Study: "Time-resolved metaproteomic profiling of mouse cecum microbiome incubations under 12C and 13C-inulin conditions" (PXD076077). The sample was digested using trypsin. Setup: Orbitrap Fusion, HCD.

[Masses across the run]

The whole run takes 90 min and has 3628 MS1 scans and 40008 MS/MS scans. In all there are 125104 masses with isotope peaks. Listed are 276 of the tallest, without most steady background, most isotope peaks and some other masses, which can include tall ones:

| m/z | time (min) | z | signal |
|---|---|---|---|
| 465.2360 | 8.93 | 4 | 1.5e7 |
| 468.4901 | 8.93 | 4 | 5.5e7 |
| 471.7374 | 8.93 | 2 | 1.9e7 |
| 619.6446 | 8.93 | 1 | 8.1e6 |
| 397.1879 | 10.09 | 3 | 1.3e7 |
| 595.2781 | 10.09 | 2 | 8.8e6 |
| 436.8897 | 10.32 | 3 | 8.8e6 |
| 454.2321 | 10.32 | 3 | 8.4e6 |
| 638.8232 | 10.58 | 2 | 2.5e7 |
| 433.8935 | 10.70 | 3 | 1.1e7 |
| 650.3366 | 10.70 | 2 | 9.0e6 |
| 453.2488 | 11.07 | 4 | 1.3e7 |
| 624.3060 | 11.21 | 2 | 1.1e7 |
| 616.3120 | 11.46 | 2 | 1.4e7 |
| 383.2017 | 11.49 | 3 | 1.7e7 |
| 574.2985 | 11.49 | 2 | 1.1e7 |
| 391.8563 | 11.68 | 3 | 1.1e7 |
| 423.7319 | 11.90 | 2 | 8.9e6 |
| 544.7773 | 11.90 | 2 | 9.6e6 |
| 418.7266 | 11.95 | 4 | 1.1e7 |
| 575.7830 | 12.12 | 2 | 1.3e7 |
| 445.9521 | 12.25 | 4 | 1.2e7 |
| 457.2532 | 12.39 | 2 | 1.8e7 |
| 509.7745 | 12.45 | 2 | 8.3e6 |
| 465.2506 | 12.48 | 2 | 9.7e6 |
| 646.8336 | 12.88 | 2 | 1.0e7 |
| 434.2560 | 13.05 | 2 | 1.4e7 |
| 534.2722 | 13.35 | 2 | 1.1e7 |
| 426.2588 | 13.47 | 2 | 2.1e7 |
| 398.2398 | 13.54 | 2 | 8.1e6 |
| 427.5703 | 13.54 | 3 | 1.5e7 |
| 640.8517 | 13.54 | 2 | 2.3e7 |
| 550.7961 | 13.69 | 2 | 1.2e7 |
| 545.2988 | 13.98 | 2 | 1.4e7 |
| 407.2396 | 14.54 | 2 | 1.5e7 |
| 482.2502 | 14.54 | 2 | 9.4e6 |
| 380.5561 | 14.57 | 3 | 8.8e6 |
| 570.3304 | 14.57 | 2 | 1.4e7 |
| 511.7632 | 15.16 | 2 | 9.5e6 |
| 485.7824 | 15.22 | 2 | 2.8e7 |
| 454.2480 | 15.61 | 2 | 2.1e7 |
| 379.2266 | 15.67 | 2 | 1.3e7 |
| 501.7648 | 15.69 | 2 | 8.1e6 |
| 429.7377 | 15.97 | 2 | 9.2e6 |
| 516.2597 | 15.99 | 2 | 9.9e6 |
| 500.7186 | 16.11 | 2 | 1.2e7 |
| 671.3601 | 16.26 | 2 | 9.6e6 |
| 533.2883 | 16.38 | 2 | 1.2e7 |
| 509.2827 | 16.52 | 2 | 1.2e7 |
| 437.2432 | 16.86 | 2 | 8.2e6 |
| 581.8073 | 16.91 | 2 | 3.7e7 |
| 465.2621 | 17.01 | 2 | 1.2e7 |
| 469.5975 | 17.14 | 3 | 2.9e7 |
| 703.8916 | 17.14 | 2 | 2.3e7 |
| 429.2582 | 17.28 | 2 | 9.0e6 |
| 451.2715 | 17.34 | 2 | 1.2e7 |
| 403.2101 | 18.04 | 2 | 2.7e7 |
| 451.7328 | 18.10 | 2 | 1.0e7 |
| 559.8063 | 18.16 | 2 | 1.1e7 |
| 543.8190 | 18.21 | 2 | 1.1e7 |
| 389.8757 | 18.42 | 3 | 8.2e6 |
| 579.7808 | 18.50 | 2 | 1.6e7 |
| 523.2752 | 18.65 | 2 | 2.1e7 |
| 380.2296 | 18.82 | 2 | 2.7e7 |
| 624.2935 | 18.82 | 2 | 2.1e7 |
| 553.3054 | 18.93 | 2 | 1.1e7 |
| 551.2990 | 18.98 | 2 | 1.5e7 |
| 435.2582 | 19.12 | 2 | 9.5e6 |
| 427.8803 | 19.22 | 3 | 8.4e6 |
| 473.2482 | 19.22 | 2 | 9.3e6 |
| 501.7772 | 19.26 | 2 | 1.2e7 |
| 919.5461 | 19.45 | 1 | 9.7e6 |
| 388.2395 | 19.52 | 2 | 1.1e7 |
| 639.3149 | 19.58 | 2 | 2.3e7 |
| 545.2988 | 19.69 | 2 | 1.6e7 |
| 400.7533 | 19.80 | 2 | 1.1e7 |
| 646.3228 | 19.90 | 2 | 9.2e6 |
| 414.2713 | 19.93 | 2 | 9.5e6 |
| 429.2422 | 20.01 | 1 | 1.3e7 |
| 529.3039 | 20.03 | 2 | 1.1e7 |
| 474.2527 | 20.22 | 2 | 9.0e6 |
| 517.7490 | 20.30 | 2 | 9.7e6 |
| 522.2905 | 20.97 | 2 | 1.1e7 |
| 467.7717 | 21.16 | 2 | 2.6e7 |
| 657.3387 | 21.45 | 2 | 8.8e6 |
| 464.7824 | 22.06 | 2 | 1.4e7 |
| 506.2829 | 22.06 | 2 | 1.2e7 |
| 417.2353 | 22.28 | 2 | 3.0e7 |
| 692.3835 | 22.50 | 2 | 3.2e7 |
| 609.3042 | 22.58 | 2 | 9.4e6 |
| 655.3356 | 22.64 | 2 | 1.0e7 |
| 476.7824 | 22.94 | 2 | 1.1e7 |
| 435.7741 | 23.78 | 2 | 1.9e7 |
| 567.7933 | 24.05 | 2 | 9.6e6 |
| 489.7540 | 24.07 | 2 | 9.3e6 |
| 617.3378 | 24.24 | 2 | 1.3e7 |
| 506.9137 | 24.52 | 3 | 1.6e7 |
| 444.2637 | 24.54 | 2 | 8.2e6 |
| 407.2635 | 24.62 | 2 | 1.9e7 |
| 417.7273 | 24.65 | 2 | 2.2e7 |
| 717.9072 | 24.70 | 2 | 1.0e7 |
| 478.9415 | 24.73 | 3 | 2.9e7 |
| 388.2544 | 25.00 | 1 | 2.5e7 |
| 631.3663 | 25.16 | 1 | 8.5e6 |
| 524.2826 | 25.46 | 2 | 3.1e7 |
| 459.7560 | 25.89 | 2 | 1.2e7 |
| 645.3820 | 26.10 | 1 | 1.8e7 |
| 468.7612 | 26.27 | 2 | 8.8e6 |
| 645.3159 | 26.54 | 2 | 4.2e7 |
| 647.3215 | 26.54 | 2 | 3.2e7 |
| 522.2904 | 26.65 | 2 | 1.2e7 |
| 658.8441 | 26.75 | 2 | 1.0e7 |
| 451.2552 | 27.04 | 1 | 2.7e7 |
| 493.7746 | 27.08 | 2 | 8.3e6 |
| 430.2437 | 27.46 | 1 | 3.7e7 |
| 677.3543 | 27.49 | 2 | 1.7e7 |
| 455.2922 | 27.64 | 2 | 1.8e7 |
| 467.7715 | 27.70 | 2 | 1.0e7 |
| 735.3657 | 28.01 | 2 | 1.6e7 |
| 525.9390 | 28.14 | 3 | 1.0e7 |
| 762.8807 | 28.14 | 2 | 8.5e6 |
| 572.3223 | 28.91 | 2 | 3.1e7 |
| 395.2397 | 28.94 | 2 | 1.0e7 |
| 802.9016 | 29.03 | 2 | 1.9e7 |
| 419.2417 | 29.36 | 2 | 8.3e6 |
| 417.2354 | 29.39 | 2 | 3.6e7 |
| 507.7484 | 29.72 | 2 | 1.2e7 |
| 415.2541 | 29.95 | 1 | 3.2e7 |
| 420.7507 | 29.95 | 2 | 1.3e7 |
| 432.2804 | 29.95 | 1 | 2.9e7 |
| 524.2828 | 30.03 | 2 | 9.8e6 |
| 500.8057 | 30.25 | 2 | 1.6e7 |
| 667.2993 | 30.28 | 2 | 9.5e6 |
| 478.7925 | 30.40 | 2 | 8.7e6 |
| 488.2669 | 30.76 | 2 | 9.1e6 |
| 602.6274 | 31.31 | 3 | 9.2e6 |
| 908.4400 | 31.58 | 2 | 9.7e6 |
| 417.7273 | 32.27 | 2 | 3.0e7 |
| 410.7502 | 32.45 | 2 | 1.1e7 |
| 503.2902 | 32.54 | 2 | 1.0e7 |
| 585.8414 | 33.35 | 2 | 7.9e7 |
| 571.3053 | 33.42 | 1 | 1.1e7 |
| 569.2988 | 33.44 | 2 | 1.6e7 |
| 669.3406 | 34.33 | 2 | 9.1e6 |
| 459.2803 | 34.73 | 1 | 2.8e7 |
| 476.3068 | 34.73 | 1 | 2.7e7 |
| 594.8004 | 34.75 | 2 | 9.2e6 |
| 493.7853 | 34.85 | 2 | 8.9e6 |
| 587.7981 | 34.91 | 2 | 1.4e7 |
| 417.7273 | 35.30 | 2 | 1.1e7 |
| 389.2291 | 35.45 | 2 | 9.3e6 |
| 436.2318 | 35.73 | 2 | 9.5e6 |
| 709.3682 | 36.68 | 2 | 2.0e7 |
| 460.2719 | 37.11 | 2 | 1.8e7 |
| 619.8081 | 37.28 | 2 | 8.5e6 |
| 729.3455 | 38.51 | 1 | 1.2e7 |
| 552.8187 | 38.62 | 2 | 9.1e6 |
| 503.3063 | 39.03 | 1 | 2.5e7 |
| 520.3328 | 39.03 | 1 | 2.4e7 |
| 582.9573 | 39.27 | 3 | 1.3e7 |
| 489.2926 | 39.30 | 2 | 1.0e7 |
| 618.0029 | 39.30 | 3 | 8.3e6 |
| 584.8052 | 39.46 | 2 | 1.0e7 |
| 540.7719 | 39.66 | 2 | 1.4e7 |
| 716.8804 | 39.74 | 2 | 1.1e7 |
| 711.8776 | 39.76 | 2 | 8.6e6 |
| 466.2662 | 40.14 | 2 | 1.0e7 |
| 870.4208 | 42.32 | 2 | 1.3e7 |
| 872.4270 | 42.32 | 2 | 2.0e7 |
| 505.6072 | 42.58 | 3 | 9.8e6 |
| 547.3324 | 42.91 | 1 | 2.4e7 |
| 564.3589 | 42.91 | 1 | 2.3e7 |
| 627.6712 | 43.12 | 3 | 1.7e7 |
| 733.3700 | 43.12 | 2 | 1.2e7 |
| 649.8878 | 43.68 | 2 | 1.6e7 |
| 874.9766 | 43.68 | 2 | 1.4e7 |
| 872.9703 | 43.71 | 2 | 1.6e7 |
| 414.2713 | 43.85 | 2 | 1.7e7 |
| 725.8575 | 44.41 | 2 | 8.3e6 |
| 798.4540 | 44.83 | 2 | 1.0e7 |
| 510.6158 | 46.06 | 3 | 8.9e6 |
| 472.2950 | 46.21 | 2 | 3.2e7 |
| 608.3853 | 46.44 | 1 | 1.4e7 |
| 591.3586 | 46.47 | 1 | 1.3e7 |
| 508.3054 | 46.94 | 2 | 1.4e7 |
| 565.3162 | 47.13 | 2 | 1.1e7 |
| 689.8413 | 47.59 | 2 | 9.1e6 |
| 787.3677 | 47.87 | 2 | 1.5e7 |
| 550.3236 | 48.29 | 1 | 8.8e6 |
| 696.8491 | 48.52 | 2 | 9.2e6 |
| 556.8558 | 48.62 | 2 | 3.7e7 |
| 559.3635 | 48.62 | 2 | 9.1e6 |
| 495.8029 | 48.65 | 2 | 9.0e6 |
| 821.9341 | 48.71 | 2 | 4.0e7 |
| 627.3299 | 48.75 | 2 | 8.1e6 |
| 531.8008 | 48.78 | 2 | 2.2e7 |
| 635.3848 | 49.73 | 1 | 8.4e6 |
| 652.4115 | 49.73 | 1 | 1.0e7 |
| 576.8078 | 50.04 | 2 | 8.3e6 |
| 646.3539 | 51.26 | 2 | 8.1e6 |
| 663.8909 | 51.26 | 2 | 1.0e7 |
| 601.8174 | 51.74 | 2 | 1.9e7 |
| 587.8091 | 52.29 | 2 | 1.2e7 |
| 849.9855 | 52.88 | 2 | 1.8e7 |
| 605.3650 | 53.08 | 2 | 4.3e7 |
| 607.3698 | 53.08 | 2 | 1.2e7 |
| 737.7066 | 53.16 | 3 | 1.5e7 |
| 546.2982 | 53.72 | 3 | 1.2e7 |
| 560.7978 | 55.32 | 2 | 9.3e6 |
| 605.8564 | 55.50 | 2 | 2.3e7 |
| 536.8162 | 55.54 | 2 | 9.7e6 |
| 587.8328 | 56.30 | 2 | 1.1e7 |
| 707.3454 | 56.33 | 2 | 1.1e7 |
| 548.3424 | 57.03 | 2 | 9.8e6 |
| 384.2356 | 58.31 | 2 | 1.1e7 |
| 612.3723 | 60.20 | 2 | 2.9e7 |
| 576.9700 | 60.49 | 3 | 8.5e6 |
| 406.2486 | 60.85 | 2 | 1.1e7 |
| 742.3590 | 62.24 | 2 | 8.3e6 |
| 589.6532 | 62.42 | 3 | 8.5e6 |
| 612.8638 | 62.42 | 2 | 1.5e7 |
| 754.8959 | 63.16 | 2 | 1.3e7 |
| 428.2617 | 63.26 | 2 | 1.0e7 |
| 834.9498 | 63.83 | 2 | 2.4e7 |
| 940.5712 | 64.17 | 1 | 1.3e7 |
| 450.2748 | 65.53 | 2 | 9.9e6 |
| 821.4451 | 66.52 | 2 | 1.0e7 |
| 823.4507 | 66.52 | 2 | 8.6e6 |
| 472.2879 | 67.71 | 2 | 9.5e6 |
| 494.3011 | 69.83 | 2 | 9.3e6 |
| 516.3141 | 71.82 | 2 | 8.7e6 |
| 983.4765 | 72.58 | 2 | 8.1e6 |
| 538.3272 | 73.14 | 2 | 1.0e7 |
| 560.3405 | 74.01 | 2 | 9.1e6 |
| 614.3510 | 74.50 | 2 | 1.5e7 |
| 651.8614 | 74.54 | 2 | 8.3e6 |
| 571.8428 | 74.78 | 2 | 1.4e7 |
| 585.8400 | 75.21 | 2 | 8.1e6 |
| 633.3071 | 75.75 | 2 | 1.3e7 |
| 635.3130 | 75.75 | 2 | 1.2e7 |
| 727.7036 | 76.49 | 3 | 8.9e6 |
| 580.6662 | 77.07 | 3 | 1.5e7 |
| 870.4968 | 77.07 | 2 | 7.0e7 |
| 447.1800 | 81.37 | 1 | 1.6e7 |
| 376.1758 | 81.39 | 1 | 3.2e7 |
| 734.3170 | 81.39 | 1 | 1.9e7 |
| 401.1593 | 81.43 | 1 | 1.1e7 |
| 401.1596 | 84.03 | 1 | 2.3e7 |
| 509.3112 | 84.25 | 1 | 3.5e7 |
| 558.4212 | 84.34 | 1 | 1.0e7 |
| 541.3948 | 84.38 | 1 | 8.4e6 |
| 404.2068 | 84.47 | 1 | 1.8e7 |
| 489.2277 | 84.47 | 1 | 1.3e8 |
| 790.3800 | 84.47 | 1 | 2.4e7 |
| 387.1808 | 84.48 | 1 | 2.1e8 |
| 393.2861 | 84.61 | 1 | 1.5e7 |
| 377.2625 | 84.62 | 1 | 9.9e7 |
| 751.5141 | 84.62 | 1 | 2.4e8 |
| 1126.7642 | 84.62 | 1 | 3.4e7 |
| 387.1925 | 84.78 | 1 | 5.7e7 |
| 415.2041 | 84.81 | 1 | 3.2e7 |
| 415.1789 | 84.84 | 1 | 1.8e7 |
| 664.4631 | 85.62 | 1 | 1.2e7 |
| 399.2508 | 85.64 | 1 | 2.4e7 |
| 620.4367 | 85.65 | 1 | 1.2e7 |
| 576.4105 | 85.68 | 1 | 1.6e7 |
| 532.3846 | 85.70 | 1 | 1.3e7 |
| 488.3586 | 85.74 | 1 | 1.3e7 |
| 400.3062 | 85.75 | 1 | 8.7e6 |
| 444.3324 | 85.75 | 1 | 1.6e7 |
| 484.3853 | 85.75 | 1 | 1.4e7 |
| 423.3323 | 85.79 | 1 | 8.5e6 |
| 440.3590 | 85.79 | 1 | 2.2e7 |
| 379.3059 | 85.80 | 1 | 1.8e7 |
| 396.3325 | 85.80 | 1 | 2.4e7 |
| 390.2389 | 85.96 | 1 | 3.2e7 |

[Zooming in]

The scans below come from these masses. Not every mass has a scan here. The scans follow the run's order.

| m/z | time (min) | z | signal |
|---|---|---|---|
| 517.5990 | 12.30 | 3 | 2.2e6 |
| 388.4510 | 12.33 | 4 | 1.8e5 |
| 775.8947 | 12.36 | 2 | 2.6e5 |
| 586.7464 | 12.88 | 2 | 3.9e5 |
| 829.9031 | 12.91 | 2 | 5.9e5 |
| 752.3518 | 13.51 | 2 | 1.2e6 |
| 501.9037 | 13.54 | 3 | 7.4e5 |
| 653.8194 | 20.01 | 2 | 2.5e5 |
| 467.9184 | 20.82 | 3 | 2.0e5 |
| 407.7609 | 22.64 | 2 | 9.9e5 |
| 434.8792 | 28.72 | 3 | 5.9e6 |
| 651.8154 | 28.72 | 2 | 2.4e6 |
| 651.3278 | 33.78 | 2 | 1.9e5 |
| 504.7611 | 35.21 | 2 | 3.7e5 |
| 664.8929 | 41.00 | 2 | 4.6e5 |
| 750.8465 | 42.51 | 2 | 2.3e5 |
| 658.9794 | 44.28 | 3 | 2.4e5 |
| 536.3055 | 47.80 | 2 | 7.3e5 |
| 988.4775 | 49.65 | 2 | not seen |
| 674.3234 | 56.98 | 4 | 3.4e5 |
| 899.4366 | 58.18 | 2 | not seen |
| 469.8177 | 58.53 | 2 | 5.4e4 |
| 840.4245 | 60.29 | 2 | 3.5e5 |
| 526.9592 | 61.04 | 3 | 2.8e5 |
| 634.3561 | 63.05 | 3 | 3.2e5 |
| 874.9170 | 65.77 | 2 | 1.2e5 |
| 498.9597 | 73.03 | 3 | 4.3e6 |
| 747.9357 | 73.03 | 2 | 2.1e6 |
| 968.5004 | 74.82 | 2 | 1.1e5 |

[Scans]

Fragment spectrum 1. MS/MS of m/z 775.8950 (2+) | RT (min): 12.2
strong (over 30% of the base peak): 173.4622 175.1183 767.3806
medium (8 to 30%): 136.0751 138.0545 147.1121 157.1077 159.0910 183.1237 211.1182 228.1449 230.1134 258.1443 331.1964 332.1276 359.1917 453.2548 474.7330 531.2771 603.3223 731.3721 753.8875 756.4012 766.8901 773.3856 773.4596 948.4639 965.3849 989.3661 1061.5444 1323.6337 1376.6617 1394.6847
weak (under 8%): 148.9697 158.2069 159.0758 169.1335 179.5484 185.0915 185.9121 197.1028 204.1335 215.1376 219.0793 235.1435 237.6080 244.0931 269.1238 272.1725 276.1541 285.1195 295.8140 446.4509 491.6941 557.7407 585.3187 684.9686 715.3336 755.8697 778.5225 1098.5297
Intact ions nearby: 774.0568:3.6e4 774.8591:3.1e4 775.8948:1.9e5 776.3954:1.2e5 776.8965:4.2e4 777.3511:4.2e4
Peptide call: RAPQHTQEIWER (99%)
Fragment ions: [(175.1183, "y1"), (603.3223, "y4"), (1098.5297, "y8"), (1323.6337, "y10"), (1394.6847, "y11"), (228.1449, "b2"), (453.2548, "b4"), (948.4639, "b8"), (474.7330, "b8++"), (1061.5444, "b9"), (531.2771, "b9++"), (1376.6617, "b11"), (157.1077, "y1-H2O"), (585.3187, "y4-H2O"), (715.3336, "y5-NH3"), (211.1182, "b2-NH3"), (766.8901, "precursor-H2O++"), (767.3806, "precursor-NH3++"), (230.1134, "int(TQ)"), (159.0910, "immonium W")]

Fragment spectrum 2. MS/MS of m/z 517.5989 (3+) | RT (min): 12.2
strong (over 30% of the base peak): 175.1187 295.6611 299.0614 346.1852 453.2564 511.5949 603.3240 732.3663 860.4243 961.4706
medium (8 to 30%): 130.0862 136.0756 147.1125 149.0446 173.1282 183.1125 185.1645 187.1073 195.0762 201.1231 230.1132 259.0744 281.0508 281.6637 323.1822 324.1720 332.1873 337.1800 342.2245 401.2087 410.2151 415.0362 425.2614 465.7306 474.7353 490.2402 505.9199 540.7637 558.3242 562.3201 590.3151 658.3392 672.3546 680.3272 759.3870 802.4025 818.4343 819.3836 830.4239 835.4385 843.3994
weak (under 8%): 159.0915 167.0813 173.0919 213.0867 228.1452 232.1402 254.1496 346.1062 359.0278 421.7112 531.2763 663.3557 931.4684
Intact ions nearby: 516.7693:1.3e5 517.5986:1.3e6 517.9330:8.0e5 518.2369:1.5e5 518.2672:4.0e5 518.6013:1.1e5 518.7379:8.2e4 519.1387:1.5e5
Same neutral mass as scan 1, at another charge and at about the same time. Shared peaks include that scan's b2, b4, b8++, b9++, y1 and y4.
Peptide call: RAPQHTQEIWER (99%)
Fragment ions: [(175.1187, "y1"), (490.2402, "y3"), (603.3240, "y4"), (732.3663, "y5"), (860.4243, "y6"), (961.4706, "y7"), (228.1452, "b2"), (453.2564, "b4"), (590.3151, "b5"), (295.6611, "b5++"), (346.1852, "b6++"), (410.2151, "b7++"), (474.7353, "b8++"), (531.2763, "b9++"), (843.3994, "y6-NH3"), (421.7112, "y6-H2O++"), (540.7637, "y8-H2O++"), (337.1800, "b6-H2O++"), (401.2087, "b7-H2O++"), (465.7306, "b8-H2O++"), (680.3272, "b11-NH3++"), (425.2614, "a4"), (562.3201, "a5"), (511.5949, "precursor-H2O+++"), (230.1132, "int(TQ)"), (159.0915, "immonium W")]

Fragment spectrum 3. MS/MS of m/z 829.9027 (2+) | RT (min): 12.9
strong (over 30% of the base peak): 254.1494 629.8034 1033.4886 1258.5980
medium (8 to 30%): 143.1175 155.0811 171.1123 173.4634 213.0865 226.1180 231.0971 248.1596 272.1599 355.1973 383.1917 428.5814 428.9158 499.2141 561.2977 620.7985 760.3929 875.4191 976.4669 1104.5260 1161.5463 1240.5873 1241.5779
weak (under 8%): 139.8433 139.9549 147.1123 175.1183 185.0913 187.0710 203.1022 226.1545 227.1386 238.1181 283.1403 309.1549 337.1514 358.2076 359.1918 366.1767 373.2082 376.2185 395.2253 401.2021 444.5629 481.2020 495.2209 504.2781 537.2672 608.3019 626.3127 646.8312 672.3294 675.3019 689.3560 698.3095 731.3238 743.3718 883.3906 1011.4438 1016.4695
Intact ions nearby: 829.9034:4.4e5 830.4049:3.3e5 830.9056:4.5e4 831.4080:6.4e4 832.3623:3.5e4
Peptide call: GLTEPGAGTDAQGQQTK (99%)
Fragment ions: [(147.1123, "y1"), (248.1596, "y2"), (376.2185, "y3"), (504.2781, "y4"), (561.2977, "y5"), (689.3560, "y6"), (760.3929, "y7"), (875.4191, "y8"), (976.4669, "y9"), (1033.4886, "y10"), (1104.5260, "y11"), (1161.5463, "y12"), (1258.5980, "y13"), (629.8034, "y13++"), (171.1123, "b2"), (272.1599, "b3"), (401.2021, "b4"), (626.3127, "b7"), (358.2076, "y3-H2O"), (359.1918, "y3-NH3"), (672.3294, "y6-NH3"), (743.3718, "y7-NH3"), (1016.4695, "y10-NH3"), (1240.5873, "y13-H2O"), (1241.5779, "y13-NH3"), (620.7985, "y13-H2O++"), (254.1494, "b3-H2O"), (383.1917, "b4-H2O"), (537.2672, "b6-H2O"), (608.3019, "b7-H2O"), (143.1175, "a2"), (373.2082, "a4"), (155.0811, "int(PG)"), (187.0710, "int(DA)"), (203.1022, "int(TE-CO)"), (213.0865, "int(TE-H2O)"), (226.1180, "int(PGA)"), (231.0971, "int(TE)"), (283.1403, "int(PGAG)"), (499.2141, "int(PGAGTD)")]

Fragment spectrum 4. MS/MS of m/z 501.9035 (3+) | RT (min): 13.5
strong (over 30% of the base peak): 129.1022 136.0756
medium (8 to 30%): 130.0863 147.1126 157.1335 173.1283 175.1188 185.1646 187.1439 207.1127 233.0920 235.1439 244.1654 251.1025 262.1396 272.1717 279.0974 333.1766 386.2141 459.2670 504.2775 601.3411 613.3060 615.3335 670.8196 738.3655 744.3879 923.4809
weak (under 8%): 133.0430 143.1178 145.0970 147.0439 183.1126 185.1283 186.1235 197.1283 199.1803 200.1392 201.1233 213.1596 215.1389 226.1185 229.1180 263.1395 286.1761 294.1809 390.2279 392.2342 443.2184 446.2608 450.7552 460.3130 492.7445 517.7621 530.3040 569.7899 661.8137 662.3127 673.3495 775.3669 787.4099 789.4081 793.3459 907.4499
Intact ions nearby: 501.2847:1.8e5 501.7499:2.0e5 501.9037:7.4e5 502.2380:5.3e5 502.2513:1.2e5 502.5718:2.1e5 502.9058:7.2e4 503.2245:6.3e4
Peptide call: YDSSQGKYELADK (99%)
Fragment ions: [(147.1126, "y1"), (262.1396, "y2"), (333.1766, "y3"), (446.2608, "y4"), (738.3655, "y6"), (923.4809, "y8"), (569.7899, "y10++"), (613.3060, "y11++"), (670.8196, "y12++"), (279.0974, "b2"), (129.1022, "y1-H2O"), (130.0863, "y1-NH3"), (517.7621, "y9-NH3++"), (661.8137, "y12-H2O++"), (662.3127, "y12-NH3++"), (251.1025, "a2"), (157.1335, "int(LA-CO)"), (185.1283, "int(LA)"), (186.1235, "int(GK)"), (136.0756, "immonium Y")]

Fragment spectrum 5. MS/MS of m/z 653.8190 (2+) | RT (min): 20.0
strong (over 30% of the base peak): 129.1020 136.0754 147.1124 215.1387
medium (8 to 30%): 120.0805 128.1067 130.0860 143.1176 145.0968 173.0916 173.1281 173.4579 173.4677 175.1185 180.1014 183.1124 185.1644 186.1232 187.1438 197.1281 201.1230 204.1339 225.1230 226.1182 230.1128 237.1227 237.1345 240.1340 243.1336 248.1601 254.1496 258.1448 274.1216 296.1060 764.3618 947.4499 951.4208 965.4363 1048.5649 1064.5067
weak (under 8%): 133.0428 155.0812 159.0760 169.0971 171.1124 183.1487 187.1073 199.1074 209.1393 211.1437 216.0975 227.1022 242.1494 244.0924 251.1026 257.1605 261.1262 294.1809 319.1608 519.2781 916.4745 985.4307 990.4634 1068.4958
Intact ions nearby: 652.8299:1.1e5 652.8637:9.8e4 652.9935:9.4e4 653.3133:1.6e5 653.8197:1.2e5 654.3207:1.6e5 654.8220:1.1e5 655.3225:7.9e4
Peptide call: ELVSNGC(cam)DAITK (90%)
Fragment ions: [(147.1124, "y1"), (248.1601, "y2"), (764.3618, "y7"), (965.4363, "y9"), (1064.5067, "y10"), (243.1336, "b2"), (129.1020, "y1-H2O"), (130.0860, "y1-NH3"), (225.1230, "b2-H2O"), (215.1387, "a2"), (133.0428, "immonium C(cam)")]

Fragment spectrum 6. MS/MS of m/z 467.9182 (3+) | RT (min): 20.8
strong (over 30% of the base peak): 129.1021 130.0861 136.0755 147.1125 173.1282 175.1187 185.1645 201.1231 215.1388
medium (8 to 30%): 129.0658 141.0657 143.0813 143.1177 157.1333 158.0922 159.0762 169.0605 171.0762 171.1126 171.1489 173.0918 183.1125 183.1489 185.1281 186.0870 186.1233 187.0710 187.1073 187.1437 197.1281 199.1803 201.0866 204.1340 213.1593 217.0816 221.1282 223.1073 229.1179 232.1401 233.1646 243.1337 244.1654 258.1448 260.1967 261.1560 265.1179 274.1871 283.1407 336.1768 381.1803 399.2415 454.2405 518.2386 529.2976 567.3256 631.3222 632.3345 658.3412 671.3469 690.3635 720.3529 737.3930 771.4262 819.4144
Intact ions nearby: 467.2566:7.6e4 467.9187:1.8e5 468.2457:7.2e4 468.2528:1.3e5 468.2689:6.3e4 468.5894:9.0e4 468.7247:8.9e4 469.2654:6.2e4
Peptide call: KGELTEILHSM(ox)K (99%)
Fragment ions: [(147.1125, "y1"), (381.1803, "y3"), (518.2386, "y4"), (631.3222, "y5"), (186.1233, "b2"), (529.2976, "b5"), (658.3412, "b6"), (771.4262, "b7"), (129.1021, "y1-H2O"), (130.0861, "y1-NH3"), (454.2405, "y4-CH4SO"), (567.3256, "y5-CH4SO")]

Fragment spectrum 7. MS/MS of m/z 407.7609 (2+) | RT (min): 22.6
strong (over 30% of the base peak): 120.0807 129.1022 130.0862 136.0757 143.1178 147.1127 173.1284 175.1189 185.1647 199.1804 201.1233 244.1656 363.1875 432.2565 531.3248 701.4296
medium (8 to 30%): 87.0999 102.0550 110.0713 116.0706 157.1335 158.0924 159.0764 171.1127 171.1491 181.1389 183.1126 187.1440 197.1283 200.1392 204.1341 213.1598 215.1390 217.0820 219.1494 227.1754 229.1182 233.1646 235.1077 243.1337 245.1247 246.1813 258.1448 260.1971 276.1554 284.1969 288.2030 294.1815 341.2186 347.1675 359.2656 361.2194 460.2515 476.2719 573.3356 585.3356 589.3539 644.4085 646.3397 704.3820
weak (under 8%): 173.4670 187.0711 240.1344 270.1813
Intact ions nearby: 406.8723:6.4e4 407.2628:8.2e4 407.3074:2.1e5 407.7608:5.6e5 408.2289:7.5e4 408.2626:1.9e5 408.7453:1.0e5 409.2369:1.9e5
Peptide call: IGIVAVSR (80%)
Fragment ions: [(175.1189, "y1"), (361.2194, "y3"), (432.2565, "y4"), (531.3248, "y5"), (644.4085, "y6"), (701.4296, "y7"), (171.1127, "b2"), (284.1969, "b3"), (158.0924, "y1-NH3"), (245.1247, "y2-NH3"), (143.1178, "a2"), (240.1344, "int(AVS-H2O)"), (258.1448, "int(AVS)"), (270.1813, "int(GIV)"), (341.2186, "int(GIVA)")]

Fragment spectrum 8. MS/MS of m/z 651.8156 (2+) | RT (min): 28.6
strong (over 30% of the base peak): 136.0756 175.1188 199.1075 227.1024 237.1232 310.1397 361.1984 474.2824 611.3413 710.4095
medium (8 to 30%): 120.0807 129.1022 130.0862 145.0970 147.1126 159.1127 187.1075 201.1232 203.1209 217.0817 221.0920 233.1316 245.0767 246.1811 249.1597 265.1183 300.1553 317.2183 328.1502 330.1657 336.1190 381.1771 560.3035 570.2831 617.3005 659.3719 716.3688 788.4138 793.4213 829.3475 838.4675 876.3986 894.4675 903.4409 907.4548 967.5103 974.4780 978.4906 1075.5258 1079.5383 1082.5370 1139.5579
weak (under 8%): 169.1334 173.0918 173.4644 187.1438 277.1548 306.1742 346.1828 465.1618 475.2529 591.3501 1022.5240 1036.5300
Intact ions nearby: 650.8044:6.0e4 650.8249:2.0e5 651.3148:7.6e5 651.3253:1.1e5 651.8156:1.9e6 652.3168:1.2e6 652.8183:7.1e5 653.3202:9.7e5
Peptide call: YGDEQVHIWR (99%)
Fragment ions: [(175.1188, "y1"), (361.1984, "y2"), (474.2824, "y3"), (611.3413, "y4"), (710.4095, "y5"), (838.4675, "y6"), (967.5103, "y7"), (1082.5370, "y8"), (1139.5579, "y9"), (570.2831, "y9++"), (221.0920, "b2"), (336.1190, "b3"), (465.1618, "b4"), (829.3475, "b7"), (475.2529, "y7-H2O++"), (136.0756, "immonium Y")]

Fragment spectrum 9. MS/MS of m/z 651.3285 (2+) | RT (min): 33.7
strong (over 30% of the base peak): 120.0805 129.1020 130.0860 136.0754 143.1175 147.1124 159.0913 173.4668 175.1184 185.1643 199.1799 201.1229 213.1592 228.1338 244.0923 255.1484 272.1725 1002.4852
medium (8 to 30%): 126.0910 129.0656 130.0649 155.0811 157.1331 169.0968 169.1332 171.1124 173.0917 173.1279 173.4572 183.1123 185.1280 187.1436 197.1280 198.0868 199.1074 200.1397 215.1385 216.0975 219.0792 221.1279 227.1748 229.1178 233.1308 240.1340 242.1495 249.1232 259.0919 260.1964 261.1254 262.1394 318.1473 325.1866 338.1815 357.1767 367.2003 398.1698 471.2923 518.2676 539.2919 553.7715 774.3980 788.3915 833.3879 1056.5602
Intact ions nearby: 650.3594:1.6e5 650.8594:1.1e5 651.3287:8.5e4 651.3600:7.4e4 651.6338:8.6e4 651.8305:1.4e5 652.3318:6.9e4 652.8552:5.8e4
Peptide call: WLDVDAANAQAK (90%)
Fragment ions: [(147.1124, "y1"), (788.3915, "y8"), (1002.4852, "y10"), (129.1020, "y1-H2O"), (130.0860, "y1-NH3"), (200.1397, "y2-H2O"), (201.1229, "y2-NH3"), (272.1725, "a2"), (357.1767, "int(VDAA)"), (159.0913, "immonium W")]

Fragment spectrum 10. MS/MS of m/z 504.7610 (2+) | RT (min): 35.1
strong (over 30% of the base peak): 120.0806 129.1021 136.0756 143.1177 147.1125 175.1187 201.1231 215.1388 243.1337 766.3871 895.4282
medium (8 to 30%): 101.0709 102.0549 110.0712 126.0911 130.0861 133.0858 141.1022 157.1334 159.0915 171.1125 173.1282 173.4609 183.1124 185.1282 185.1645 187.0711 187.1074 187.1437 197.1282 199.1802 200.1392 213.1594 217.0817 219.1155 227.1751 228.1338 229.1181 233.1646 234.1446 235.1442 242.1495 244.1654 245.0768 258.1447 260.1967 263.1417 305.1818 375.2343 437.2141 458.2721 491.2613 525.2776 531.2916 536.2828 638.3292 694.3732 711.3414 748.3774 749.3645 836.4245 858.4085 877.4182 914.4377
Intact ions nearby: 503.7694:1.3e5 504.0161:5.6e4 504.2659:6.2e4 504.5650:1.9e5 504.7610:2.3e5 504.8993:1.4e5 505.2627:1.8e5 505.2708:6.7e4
Peptide call: LEQFWASK (99%)
Fragment ions: [(147.1125, "y1"), (234.1446, "y2"), (305.1818, "y3"), (491.2613, "y4"), (638.3292, "y5"), (766.3871, "y6"), (895.4282, "y7"), (243.1337, "b2"), (129.1021, "y1-H2O"), (130.0861, "y1-NH3"), (748.3774, "y6-H2O"), (749.3645, "y6-NH3"), (877.4182, "y7-H2O"), (215.1388, "a2"), (101.0709, "immonium Q"), (102.0549, "immonium E"), (120.0806, "immonium F"), (159.0915, "immonium W")]

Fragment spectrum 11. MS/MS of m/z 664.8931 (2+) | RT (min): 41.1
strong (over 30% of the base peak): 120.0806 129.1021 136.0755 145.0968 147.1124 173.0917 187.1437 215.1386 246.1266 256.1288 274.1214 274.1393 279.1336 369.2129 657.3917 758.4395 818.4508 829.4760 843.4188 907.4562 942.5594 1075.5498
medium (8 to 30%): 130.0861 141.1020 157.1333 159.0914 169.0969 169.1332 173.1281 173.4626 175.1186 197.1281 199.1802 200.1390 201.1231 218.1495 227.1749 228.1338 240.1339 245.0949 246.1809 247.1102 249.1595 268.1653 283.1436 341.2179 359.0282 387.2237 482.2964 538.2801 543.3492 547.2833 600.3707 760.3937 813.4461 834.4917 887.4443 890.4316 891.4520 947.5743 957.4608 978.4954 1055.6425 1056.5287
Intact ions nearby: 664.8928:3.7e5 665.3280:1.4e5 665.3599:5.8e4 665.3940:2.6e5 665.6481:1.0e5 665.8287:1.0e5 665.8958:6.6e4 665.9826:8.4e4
Peptide call: TATILATGGPSLVK (99%)
Fragment ions: [(147.1124, "y1"), (246.1809, "y2"), (543.3492, "y5"), (600.3707, "y6"), (657.3917, "y7"), (758.4395, "y8"), (829.4760, "y9"), (942.5594, "y10"), (1055.6425, "y11"), (173.0917, "b2"), (274.1393, "b3"), (387.2237, "b4"), (129.1021, "y1-H2O"), (130.0861, "y1-NH3"), (256.1288, "b3-H2O"), (369.2129, "b4-H2O"), (482.2964, "b5-H2O"), (145.0968, "a2")]

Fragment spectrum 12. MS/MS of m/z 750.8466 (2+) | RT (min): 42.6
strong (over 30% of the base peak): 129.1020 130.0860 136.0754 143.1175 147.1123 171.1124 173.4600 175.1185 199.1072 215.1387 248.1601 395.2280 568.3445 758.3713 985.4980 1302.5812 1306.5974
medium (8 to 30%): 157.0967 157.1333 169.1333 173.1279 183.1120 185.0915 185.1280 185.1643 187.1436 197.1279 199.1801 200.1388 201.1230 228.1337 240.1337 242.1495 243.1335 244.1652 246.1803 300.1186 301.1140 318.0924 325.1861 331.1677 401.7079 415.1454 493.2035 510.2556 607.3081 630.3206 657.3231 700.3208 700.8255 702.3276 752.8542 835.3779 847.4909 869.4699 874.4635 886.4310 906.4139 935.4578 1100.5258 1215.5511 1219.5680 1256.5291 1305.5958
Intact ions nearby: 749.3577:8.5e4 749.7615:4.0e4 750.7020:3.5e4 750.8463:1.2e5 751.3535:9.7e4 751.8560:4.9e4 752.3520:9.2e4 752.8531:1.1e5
Peptide call: TPSDDVQTFDFTK (99%)
Fragment ions: [(147.1123, "y1"), (248.1601, "y2"), (395.2280, "y3"), (510.2556, "y4"), (657.3231, "y5"), (758.3713, "y6"), (886.4310, "y7"), (985.4980, "y8"), (1100.5258, "y9"), (1215.5511, "y10"), (1302.5812, "y11"), (700.3208, "y12++"), (199.1072, "b2"), (129.1020, "y1-H2O"), (130.0860, "y1-NH3"), (171.1124, "a2"), (300.1186, "int(PSD)"), (318.0924, "int(SDD)"), (415.1454, "int(PSDD)"), (700.8255, "y12++ 13C")]

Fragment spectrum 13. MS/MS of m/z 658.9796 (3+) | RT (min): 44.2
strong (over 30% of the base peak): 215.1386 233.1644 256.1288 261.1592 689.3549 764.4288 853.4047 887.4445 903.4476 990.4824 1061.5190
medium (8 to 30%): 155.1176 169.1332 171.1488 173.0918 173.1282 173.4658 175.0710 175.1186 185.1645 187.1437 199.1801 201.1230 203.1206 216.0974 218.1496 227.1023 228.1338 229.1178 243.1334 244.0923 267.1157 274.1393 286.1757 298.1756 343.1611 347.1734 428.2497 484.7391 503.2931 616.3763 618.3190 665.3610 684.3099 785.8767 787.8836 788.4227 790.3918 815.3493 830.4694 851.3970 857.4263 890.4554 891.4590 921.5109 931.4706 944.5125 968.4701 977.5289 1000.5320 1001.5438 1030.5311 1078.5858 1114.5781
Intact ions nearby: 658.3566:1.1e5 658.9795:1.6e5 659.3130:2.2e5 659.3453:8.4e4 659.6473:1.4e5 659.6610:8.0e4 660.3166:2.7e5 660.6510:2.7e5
Peptide call: SSVMFDGHNLPTDENLAK (99%)
Fragment ions: [(218.1496, "y2"), (790.3918, "y7"), (887.4445, "y8"), (1000.5320, "y9"), (1114.5781, "y10"), (785.8767, "y14++"), (851.3970, "y15++"), (175.0710, "b2"), (274.1393, "b3"), (201.1230, "y2-NH3"), (428.2497, "y4-NH3"), (256.1288, "b3-H2O"), (1001.5438, "y9 13C")]

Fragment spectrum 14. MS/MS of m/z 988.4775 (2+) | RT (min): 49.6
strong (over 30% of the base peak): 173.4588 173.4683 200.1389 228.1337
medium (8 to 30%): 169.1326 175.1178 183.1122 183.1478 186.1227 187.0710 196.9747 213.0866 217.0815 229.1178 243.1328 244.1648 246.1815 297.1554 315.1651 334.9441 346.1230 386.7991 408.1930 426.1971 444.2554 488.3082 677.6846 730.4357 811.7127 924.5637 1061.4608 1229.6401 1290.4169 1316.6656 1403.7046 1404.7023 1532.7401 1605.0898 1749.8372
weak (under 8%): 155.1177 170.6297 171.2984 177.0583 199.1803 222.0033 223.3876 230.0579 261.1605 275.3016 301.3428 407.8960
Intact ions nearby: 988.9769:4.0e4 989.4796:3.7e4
Peptide call: NLSEESSGNAQEIEEIVK (99%)
Fragment ions: [(246.1815, "y2"), (488.3082, "y4"), (730.4357, "y6"), (1229.6401, "y11"), (1316.6656, "y12"), (1403.7046, "y13"), (1532.7401, "y14"), (228.1337, "b2"), (315.1651, "b3"), (297.1554, "b3-H2O"), (426.1971, "b4-H2O"), (200.1389, "a2"), (346.1230, "int(SEE)"), (1404.7023, "y13 13C")]

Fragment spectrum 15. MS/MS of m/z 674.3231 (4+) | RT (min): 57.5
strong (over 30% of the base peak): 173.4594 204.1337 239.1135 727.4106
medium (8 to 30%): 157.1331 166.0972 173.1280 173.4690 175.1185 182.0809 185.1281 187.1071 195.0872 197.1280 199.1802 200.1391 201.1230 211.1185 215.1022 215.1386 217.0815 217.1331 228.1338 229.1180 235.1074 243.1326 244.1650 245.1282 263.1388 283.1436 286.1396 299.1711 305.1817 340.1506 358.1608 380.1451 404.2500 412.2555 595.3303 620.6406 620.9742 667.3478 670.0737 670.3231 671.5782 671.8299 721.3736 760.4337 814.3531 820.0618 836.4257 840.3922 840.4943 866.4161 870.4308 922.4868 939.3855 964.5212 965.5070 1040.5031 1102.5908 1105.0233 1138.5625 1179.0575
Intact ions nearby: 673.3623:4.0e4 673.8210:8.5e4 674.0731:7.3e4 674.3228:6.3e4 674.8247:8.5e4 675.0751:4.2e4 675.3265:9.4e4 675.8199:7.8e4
Peptide call: HTPFFSDYRPQFYFHTTDVTGK selected as M+3 (90%)
Fragment ions: [(204.1337, "y2"), (305.1817, "y3"), (404.2500, "y4"), (721.3736, "y7"), (620.6406, "y15+++"), (1105.0233, "y18++"), (239.1135, "b2"), (187.1071, "y2-NH3"), (814.3531, "b7-H2O"), (211.1185, "a2"), (620.9742, "y15+++ 13C")]

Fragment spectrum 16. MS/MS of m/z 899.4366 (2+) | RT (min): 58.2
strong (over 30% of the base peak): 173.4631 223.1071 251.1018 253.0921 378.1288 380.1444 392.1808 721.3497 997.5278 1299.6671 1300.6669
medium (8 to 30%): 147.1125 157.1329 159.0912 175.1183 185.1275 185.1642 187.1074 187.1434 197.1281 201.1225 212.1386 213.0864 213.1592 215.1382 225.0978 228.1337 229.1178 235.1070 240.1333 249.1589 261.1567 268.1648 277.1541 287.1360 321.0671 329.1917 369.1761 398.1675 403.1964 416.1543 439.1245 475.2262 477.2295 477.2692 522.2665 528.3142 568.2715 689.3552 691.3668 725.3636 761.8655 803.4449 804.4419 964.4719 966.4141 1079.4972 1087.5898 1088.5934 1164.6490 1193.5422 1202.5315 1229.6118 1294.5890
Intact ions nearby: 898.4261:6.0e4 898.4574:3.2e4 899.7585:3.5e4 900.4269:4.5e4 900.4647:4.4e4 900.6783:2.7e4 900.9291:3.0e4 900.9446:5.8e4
Peptide call: LYDLVNDGSVPFTNDK selected as M+1 (99%)
Fragment ions: [(147.1125, "y1"), (477.2295, "y4"), (721.3497, "y6"), (964.4719, "y9"), (1079.4972, "y10"), (1193.5422, "y11"), (277.1541, "b2"), (392.1808, "b3"), (249.1589, "a2")]

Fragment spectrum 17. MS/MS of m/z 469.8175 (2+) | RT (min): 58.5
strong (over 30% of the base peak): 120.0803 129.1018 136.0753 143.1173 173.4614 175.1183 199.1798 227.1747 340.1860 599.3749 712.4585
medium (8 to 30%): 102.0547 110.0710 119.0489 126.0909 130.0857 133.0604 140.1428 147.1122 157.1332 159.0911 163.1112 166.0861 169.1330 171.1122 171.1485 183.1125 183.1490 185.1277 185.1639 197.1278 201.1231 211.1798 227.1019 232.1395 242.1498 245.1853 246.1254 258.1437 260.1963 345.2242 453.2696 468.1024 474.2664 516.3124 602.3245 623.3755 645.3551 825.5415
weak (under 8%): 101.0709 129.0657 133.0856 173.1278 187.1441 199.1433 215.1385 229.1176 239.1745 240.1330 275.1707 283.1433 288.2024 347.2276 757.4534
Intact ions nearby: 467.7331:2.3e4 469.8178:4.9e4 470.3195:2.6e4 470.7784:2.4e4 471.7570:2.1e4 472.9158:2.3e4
Peptide call: ILIPELIK (95%)
Fragment ions: [(147.1122, "y1"), (260.1963, "y2"), (599.3749, "y5"), (712.4585, "y6"), (825.5415, "y7"), (227.1747, "b2"), (129.1018, "y1-H2O"), (130.0857, "y1-NH3"), (199.1798, "a2"), (340.1860, "int(IPE)"), (453.2696, "int(LIPE)"), (102.0547, "immonium E")]

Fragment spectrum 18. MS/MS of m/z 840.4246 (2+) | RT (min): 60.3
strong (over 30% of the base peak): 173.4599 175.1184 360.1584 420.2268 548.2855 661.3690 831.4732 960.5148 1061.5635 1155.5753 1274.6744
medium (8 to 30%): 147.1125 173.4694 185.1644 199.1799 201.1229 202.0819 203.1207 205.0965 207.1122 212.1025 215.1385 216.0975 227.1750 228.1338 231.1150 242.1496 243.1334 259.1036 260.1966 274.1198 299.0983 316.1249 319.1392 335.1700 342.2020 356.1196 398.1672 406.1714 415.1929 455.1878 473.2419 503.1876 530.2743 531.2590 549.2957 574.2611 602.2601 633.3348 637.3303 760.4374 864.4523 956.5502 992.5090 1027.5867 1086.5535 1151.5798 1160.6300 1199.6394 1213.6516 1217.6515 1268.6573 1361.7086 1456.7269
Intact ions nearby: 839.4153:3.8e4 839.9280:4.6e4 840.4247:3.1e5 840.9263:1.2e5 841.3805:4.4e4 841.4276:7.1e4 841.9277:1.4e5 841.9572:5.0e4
Peptide call: FGNSGGVTEAVLQC(cam)LK (99%)
Fragment ions: [(147.1125, "y1"), (260.1966, "y2"), (420.2268, "y3"), (548.2855, "y4"), (661.3690, "y5"), (760.4374, "y6"), (831.4732, "y7"), (960.5148, "y8"), (1061.5635, "y9"), (1160.6300, "y10"), (1217.6515, "y11"), (1274.6744, "y12"), (1361.7086, "y13"), (205.0965, "b2"), (319.1392, "b3"), (406.1714, "b4"), (530.2743, "y4-H2O"), (531.2590, "y4-NH3"), (1199.6394, "y11-H2O"), (503.1876, "b6-NH3"), (602.2601, "b7-NH3"), (201.1229, "int(VT)"), (202.0819, "int(NS)"), (242.1496, "int(LQ)"), (259.1036, "int(GNS)"), (274.1198, "int(C(cam)L)"), (316.1249, "int(GNSG)")]

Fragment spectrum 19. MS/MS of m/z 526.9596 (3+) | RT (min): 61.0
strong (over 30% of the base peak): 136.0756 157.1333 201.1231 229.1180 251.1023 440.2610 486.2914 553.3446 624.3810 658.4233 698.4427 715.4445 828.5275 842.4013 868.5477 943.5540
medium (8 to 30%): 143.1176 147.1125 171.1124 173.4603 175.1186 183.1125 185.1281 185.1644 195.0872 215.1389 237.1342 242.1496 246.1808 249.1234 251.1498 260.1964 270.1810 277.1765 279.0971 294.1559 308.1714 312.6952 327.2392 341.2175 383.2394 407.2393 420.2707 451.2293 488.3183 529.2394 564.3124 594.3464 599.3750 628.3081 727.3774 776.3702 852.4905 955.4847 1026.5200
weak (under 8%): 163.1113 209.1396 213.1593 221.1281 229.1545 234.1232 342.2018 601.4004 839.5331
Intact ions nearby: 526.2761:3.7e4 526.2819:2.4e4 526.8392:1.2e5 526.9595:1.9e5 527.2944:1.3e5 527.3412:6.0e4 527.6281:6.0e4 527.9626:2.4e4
Peptide call: DYIHVVDLAIGHVK (75%); alternatively DYIHVVDLALGHVK (25%)
Fragment ions, assuming the first: [(147.1125, "y1"), (246.1808, "y2"), (383.2394, "y3"), (440.2610, "y4"), (553.3446, "y5"), (277.1765, "y5++"), (624.3810, "y6"), (312.6952, "y6++"), (852.4905, "y8"), (594.3464, "y11++"), (279.0971, "b2"), (529.2394, "b4"), (628.3081, "b5"), (727.3774, "b6"), (842.4013, "b7"), (955.4847, "b8"), (1026.5200, "b9"), (229.1545, "y2-NH3"), (251.1023, "a2"), (242.1496, "int(AIG)"), (294.1559, "int(GHV)"), (308.1714, "int(IGH)"), (407.2393, "int(IGHV)"), (451.2293, "int(HVVD)"), (136.0756, "immonium Y")]

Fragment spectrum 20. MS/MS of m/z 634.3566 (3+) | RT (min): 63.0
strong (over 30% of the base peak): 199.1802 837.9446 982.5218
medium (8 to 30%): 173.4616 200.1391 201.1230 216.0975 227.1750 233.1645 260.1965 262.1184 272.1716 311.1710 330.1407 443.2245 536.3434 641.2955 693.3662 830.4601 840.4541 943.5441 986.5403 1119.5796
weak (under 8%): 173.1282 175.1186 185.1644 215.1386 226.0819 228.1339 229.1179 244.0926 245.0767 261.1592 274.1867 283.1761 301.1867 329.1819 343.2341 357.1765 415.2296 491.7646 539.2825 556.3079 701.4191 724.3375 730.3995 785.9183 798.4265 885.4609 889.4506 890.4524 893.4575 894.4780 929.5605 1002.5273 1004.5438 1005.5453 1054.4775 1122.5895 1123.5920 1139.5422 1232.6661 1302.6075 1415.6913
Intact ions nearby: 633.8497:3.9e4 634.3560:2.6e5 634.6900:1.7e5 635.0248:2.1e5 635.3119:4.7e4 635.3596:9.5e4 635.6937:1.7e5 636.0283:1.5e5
Peptide call: LLSQNLIHPAYDYILK (99%)
Fragment ions: [(260.1965, "y2"), (536.3434, "y4"), (982.5218, "y8"), (491.7646, "y8++"), (1119.5796, "y9"), (1232.6661, "y10"), (730.3995, "y12++"), (837.9446, "y14++"), (894.4780, "y15++"), (227.1750, "b2"), (556.3079, "b5"), (785.9183, "y13-NH3++"), (539.2825, "b5-NH3"), (199.1802, "a2"), (173.1282, "int(LS-CO)"), (200.1391, "int(NL-CO)"), (201.1230, "int(LS)"), (216.0975, "int(SQ)"), (228.1339, "int(NL)"), (311.1710, "int(LSQ-H2O)"), (329.1819, "int(LSQ)"), (330.1407, "int(SQN)"), (443.2245, "int(LSQN)")]

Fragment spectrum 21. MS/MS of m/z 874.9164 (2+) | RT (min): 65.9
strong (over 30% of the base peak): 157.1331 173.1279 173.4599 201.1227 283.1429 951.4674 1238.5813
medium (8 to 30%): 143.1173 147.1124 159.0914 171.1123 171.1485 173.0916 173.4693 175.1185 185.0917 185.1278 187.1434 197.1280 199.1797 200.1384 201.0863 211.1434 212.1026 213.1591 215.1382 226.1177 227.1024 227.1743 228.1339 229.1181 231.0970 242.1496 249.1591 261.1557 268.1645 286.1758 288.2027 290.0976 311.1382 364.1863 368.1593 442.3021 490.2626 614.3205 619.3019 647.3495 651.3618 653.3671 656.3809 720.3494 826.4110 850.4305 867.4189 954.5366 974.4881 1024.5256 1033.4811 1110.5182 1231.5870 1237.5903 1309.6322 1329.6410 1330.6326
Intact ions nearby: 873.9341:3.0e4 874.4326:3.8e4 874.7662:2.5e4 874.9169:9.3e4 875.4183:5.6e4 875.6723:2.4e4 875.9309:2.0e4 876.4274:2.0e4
Peptide call: TVYFGAGWFTETQNK (99%)
Fragment ions: [(147.1124, "y1"), (261.1557, "y2"), (490.2626, "y4"), (619.3019, "y5"), (720.3494, "y6"), (867.4189, "y7"), (1110.5182, "y9"), (1238.5813, "y11"), (201.1227, "b2"), (364.1863, "b3"), (173.1279, "a2"), (368.1593, "int(YFG)"), (159.0914, "immonium W")]

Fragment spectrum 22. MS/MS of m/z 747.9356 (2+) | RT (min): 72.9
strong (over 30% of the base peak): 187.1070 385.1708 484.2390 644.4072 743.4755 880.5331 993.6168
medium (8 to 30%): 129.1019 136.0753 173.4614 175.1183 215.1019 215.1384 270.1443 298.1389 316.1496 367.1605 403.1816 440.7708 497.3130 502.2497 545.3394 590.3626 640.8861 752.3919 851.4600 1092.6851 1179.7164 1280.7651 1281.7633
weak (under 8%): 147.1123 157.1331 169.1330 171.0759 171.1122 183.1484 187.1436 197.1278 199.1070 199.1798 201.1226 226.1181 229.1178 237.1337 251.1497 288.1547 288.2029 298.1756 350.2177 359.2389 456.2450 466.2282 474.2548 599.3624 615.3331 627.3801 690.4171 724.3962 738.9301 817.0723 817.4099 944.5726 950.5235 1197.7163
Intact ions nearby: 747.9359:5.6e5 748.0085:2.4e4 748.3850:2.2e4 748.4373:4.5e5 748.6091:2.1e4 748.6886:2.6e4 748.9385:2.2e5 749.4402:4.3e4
Peptide call: DVTSVIHVVSVAIR (99%)
Fragment ions: [(175.1183, "y1"), (288.2029, "y2"), (359.2389, "y3"), (545.3394, "y5"), (644.4072, "y6"), (743.4755, "y7"), (880.5331, "y8"), (440.7708, "y8++"), (993.6168, "y9"), (497.3130, "y9++"), (1092.6851, "y10"), (1179.7164, "y11"), (590.3626, "y11++"), (1280.7651, "y12"), (640.8861, "y12++"), (690.4171, "y13++"), (215.1019, "b2"), (316.1496, "b3"), (403.1816, "b4"), (502.2497, "b5"), (615.3331, "b6"), (752.3919, "b7"), (851.4600, "b8"), (950.5235, "b9"), (627.3801, "y6-NH3"), (298.1389, "b3-H2O"), (385.1708, "b4-H2O"), (484.2390, "b5-H2O"), (187.1070, "a2"), (288.1547, "a3"), (474.2548, "a5"), (724.3962, "a7"), (738.9301, "precursor-H2O++"), (171.1122, "int(VA)"), (201.1226, "int(VT)"), (237.1337, "int(HV)"), (251.1497, "int(IH)"), (350.2177, "int(VIH)"), (1281.7633, "y12 13C")]

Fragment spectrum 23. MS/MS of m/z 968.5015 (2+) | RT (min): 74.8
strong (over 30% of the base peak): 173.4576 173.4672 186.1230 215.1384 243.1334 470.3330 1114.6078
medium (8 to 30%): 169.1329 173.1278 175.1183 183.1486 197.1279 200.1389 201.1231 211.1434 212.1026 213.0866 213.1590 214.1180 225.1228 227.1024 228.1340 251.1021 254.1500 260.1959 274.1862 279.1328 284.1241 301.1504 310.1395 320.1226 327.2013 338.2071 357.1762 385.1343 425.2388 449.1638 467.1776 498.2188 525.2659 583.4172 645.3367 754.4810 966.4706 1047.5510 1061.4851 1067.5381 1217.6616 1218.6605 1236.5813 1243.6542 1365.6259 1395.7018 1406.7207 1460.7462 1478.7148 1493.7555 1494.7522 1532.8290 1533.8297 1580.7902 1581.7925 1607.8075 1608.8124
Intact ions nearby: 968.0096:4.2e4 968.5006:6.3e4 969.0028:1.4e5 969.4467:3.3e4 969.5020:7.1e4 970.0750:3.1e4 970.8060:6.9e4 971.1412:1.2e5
Peptide call: not identified

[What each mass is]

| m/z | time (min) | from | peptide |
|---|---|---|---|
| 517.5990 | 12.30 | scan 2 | RAPQHTQEIWER |
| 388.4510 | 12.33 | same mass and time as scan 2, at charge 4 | RAPQHTQEIWER |
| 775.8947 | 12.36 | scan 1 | RAPQHTQEIWER |
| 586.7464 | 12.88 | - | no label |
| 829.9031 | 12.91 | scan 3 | GLTEPGAGTDAQGQQTK |
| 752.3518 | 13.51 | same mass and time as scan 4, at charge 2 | YDSSQGKYELADK |
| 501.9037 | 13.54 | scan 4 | YDSSQGKYELADK |
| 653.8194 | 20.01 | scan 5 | ELVSNGC(cam)DAITK |
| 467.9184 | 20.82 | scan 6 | KGELTEILHSM(ox)K |
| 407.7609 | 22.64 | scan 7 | IGIVAVSR (uncertain) |
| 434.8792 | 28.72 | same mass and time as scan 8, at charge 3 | YGDEQVHIWR |
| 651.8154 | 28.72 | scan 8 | YGDEQVHIWR |
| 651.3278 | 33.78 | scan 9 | WLDVDAANAQAK |
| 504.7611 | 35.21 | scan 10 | LEQFWASK |
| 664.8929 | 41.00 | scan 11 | TATILATGGPSLVK |
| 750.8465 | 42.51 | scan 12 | TPSDDVQTFDFTK |
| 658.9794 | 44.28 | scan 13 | SSVMFDGHNLPTDENLAK |
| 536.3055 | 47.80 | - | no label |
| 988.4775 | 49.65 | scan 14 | NLSEESSGNAQEIEEIVK |
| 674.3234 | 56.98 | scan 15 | HTPFFSDYRPQFYFHTTDVTGK selected as M+3 |
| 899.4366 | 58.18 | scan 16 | LYDLVNDGSVPFTNDK selected as M+1 |
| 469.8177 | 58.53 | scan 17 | ILIPELIK |
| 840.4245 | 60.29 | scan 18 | FGNSGGVTEAVLQC(cam)LK |
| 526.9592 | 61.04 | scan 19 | DYIHVVDLAIGHVK (I or L uncertain) |
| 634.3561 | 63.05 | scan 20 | LLSQNLIHPAYDYILK |
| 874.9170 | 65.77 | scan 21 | TVYFGAGWFTETQNK |
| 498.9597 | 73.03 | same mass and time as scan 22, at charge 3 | DVTSVIHVVSVAIR |
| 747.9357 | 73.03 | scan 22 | DVTSVIHVVSVAIR |
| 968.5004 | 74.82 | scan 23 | no label |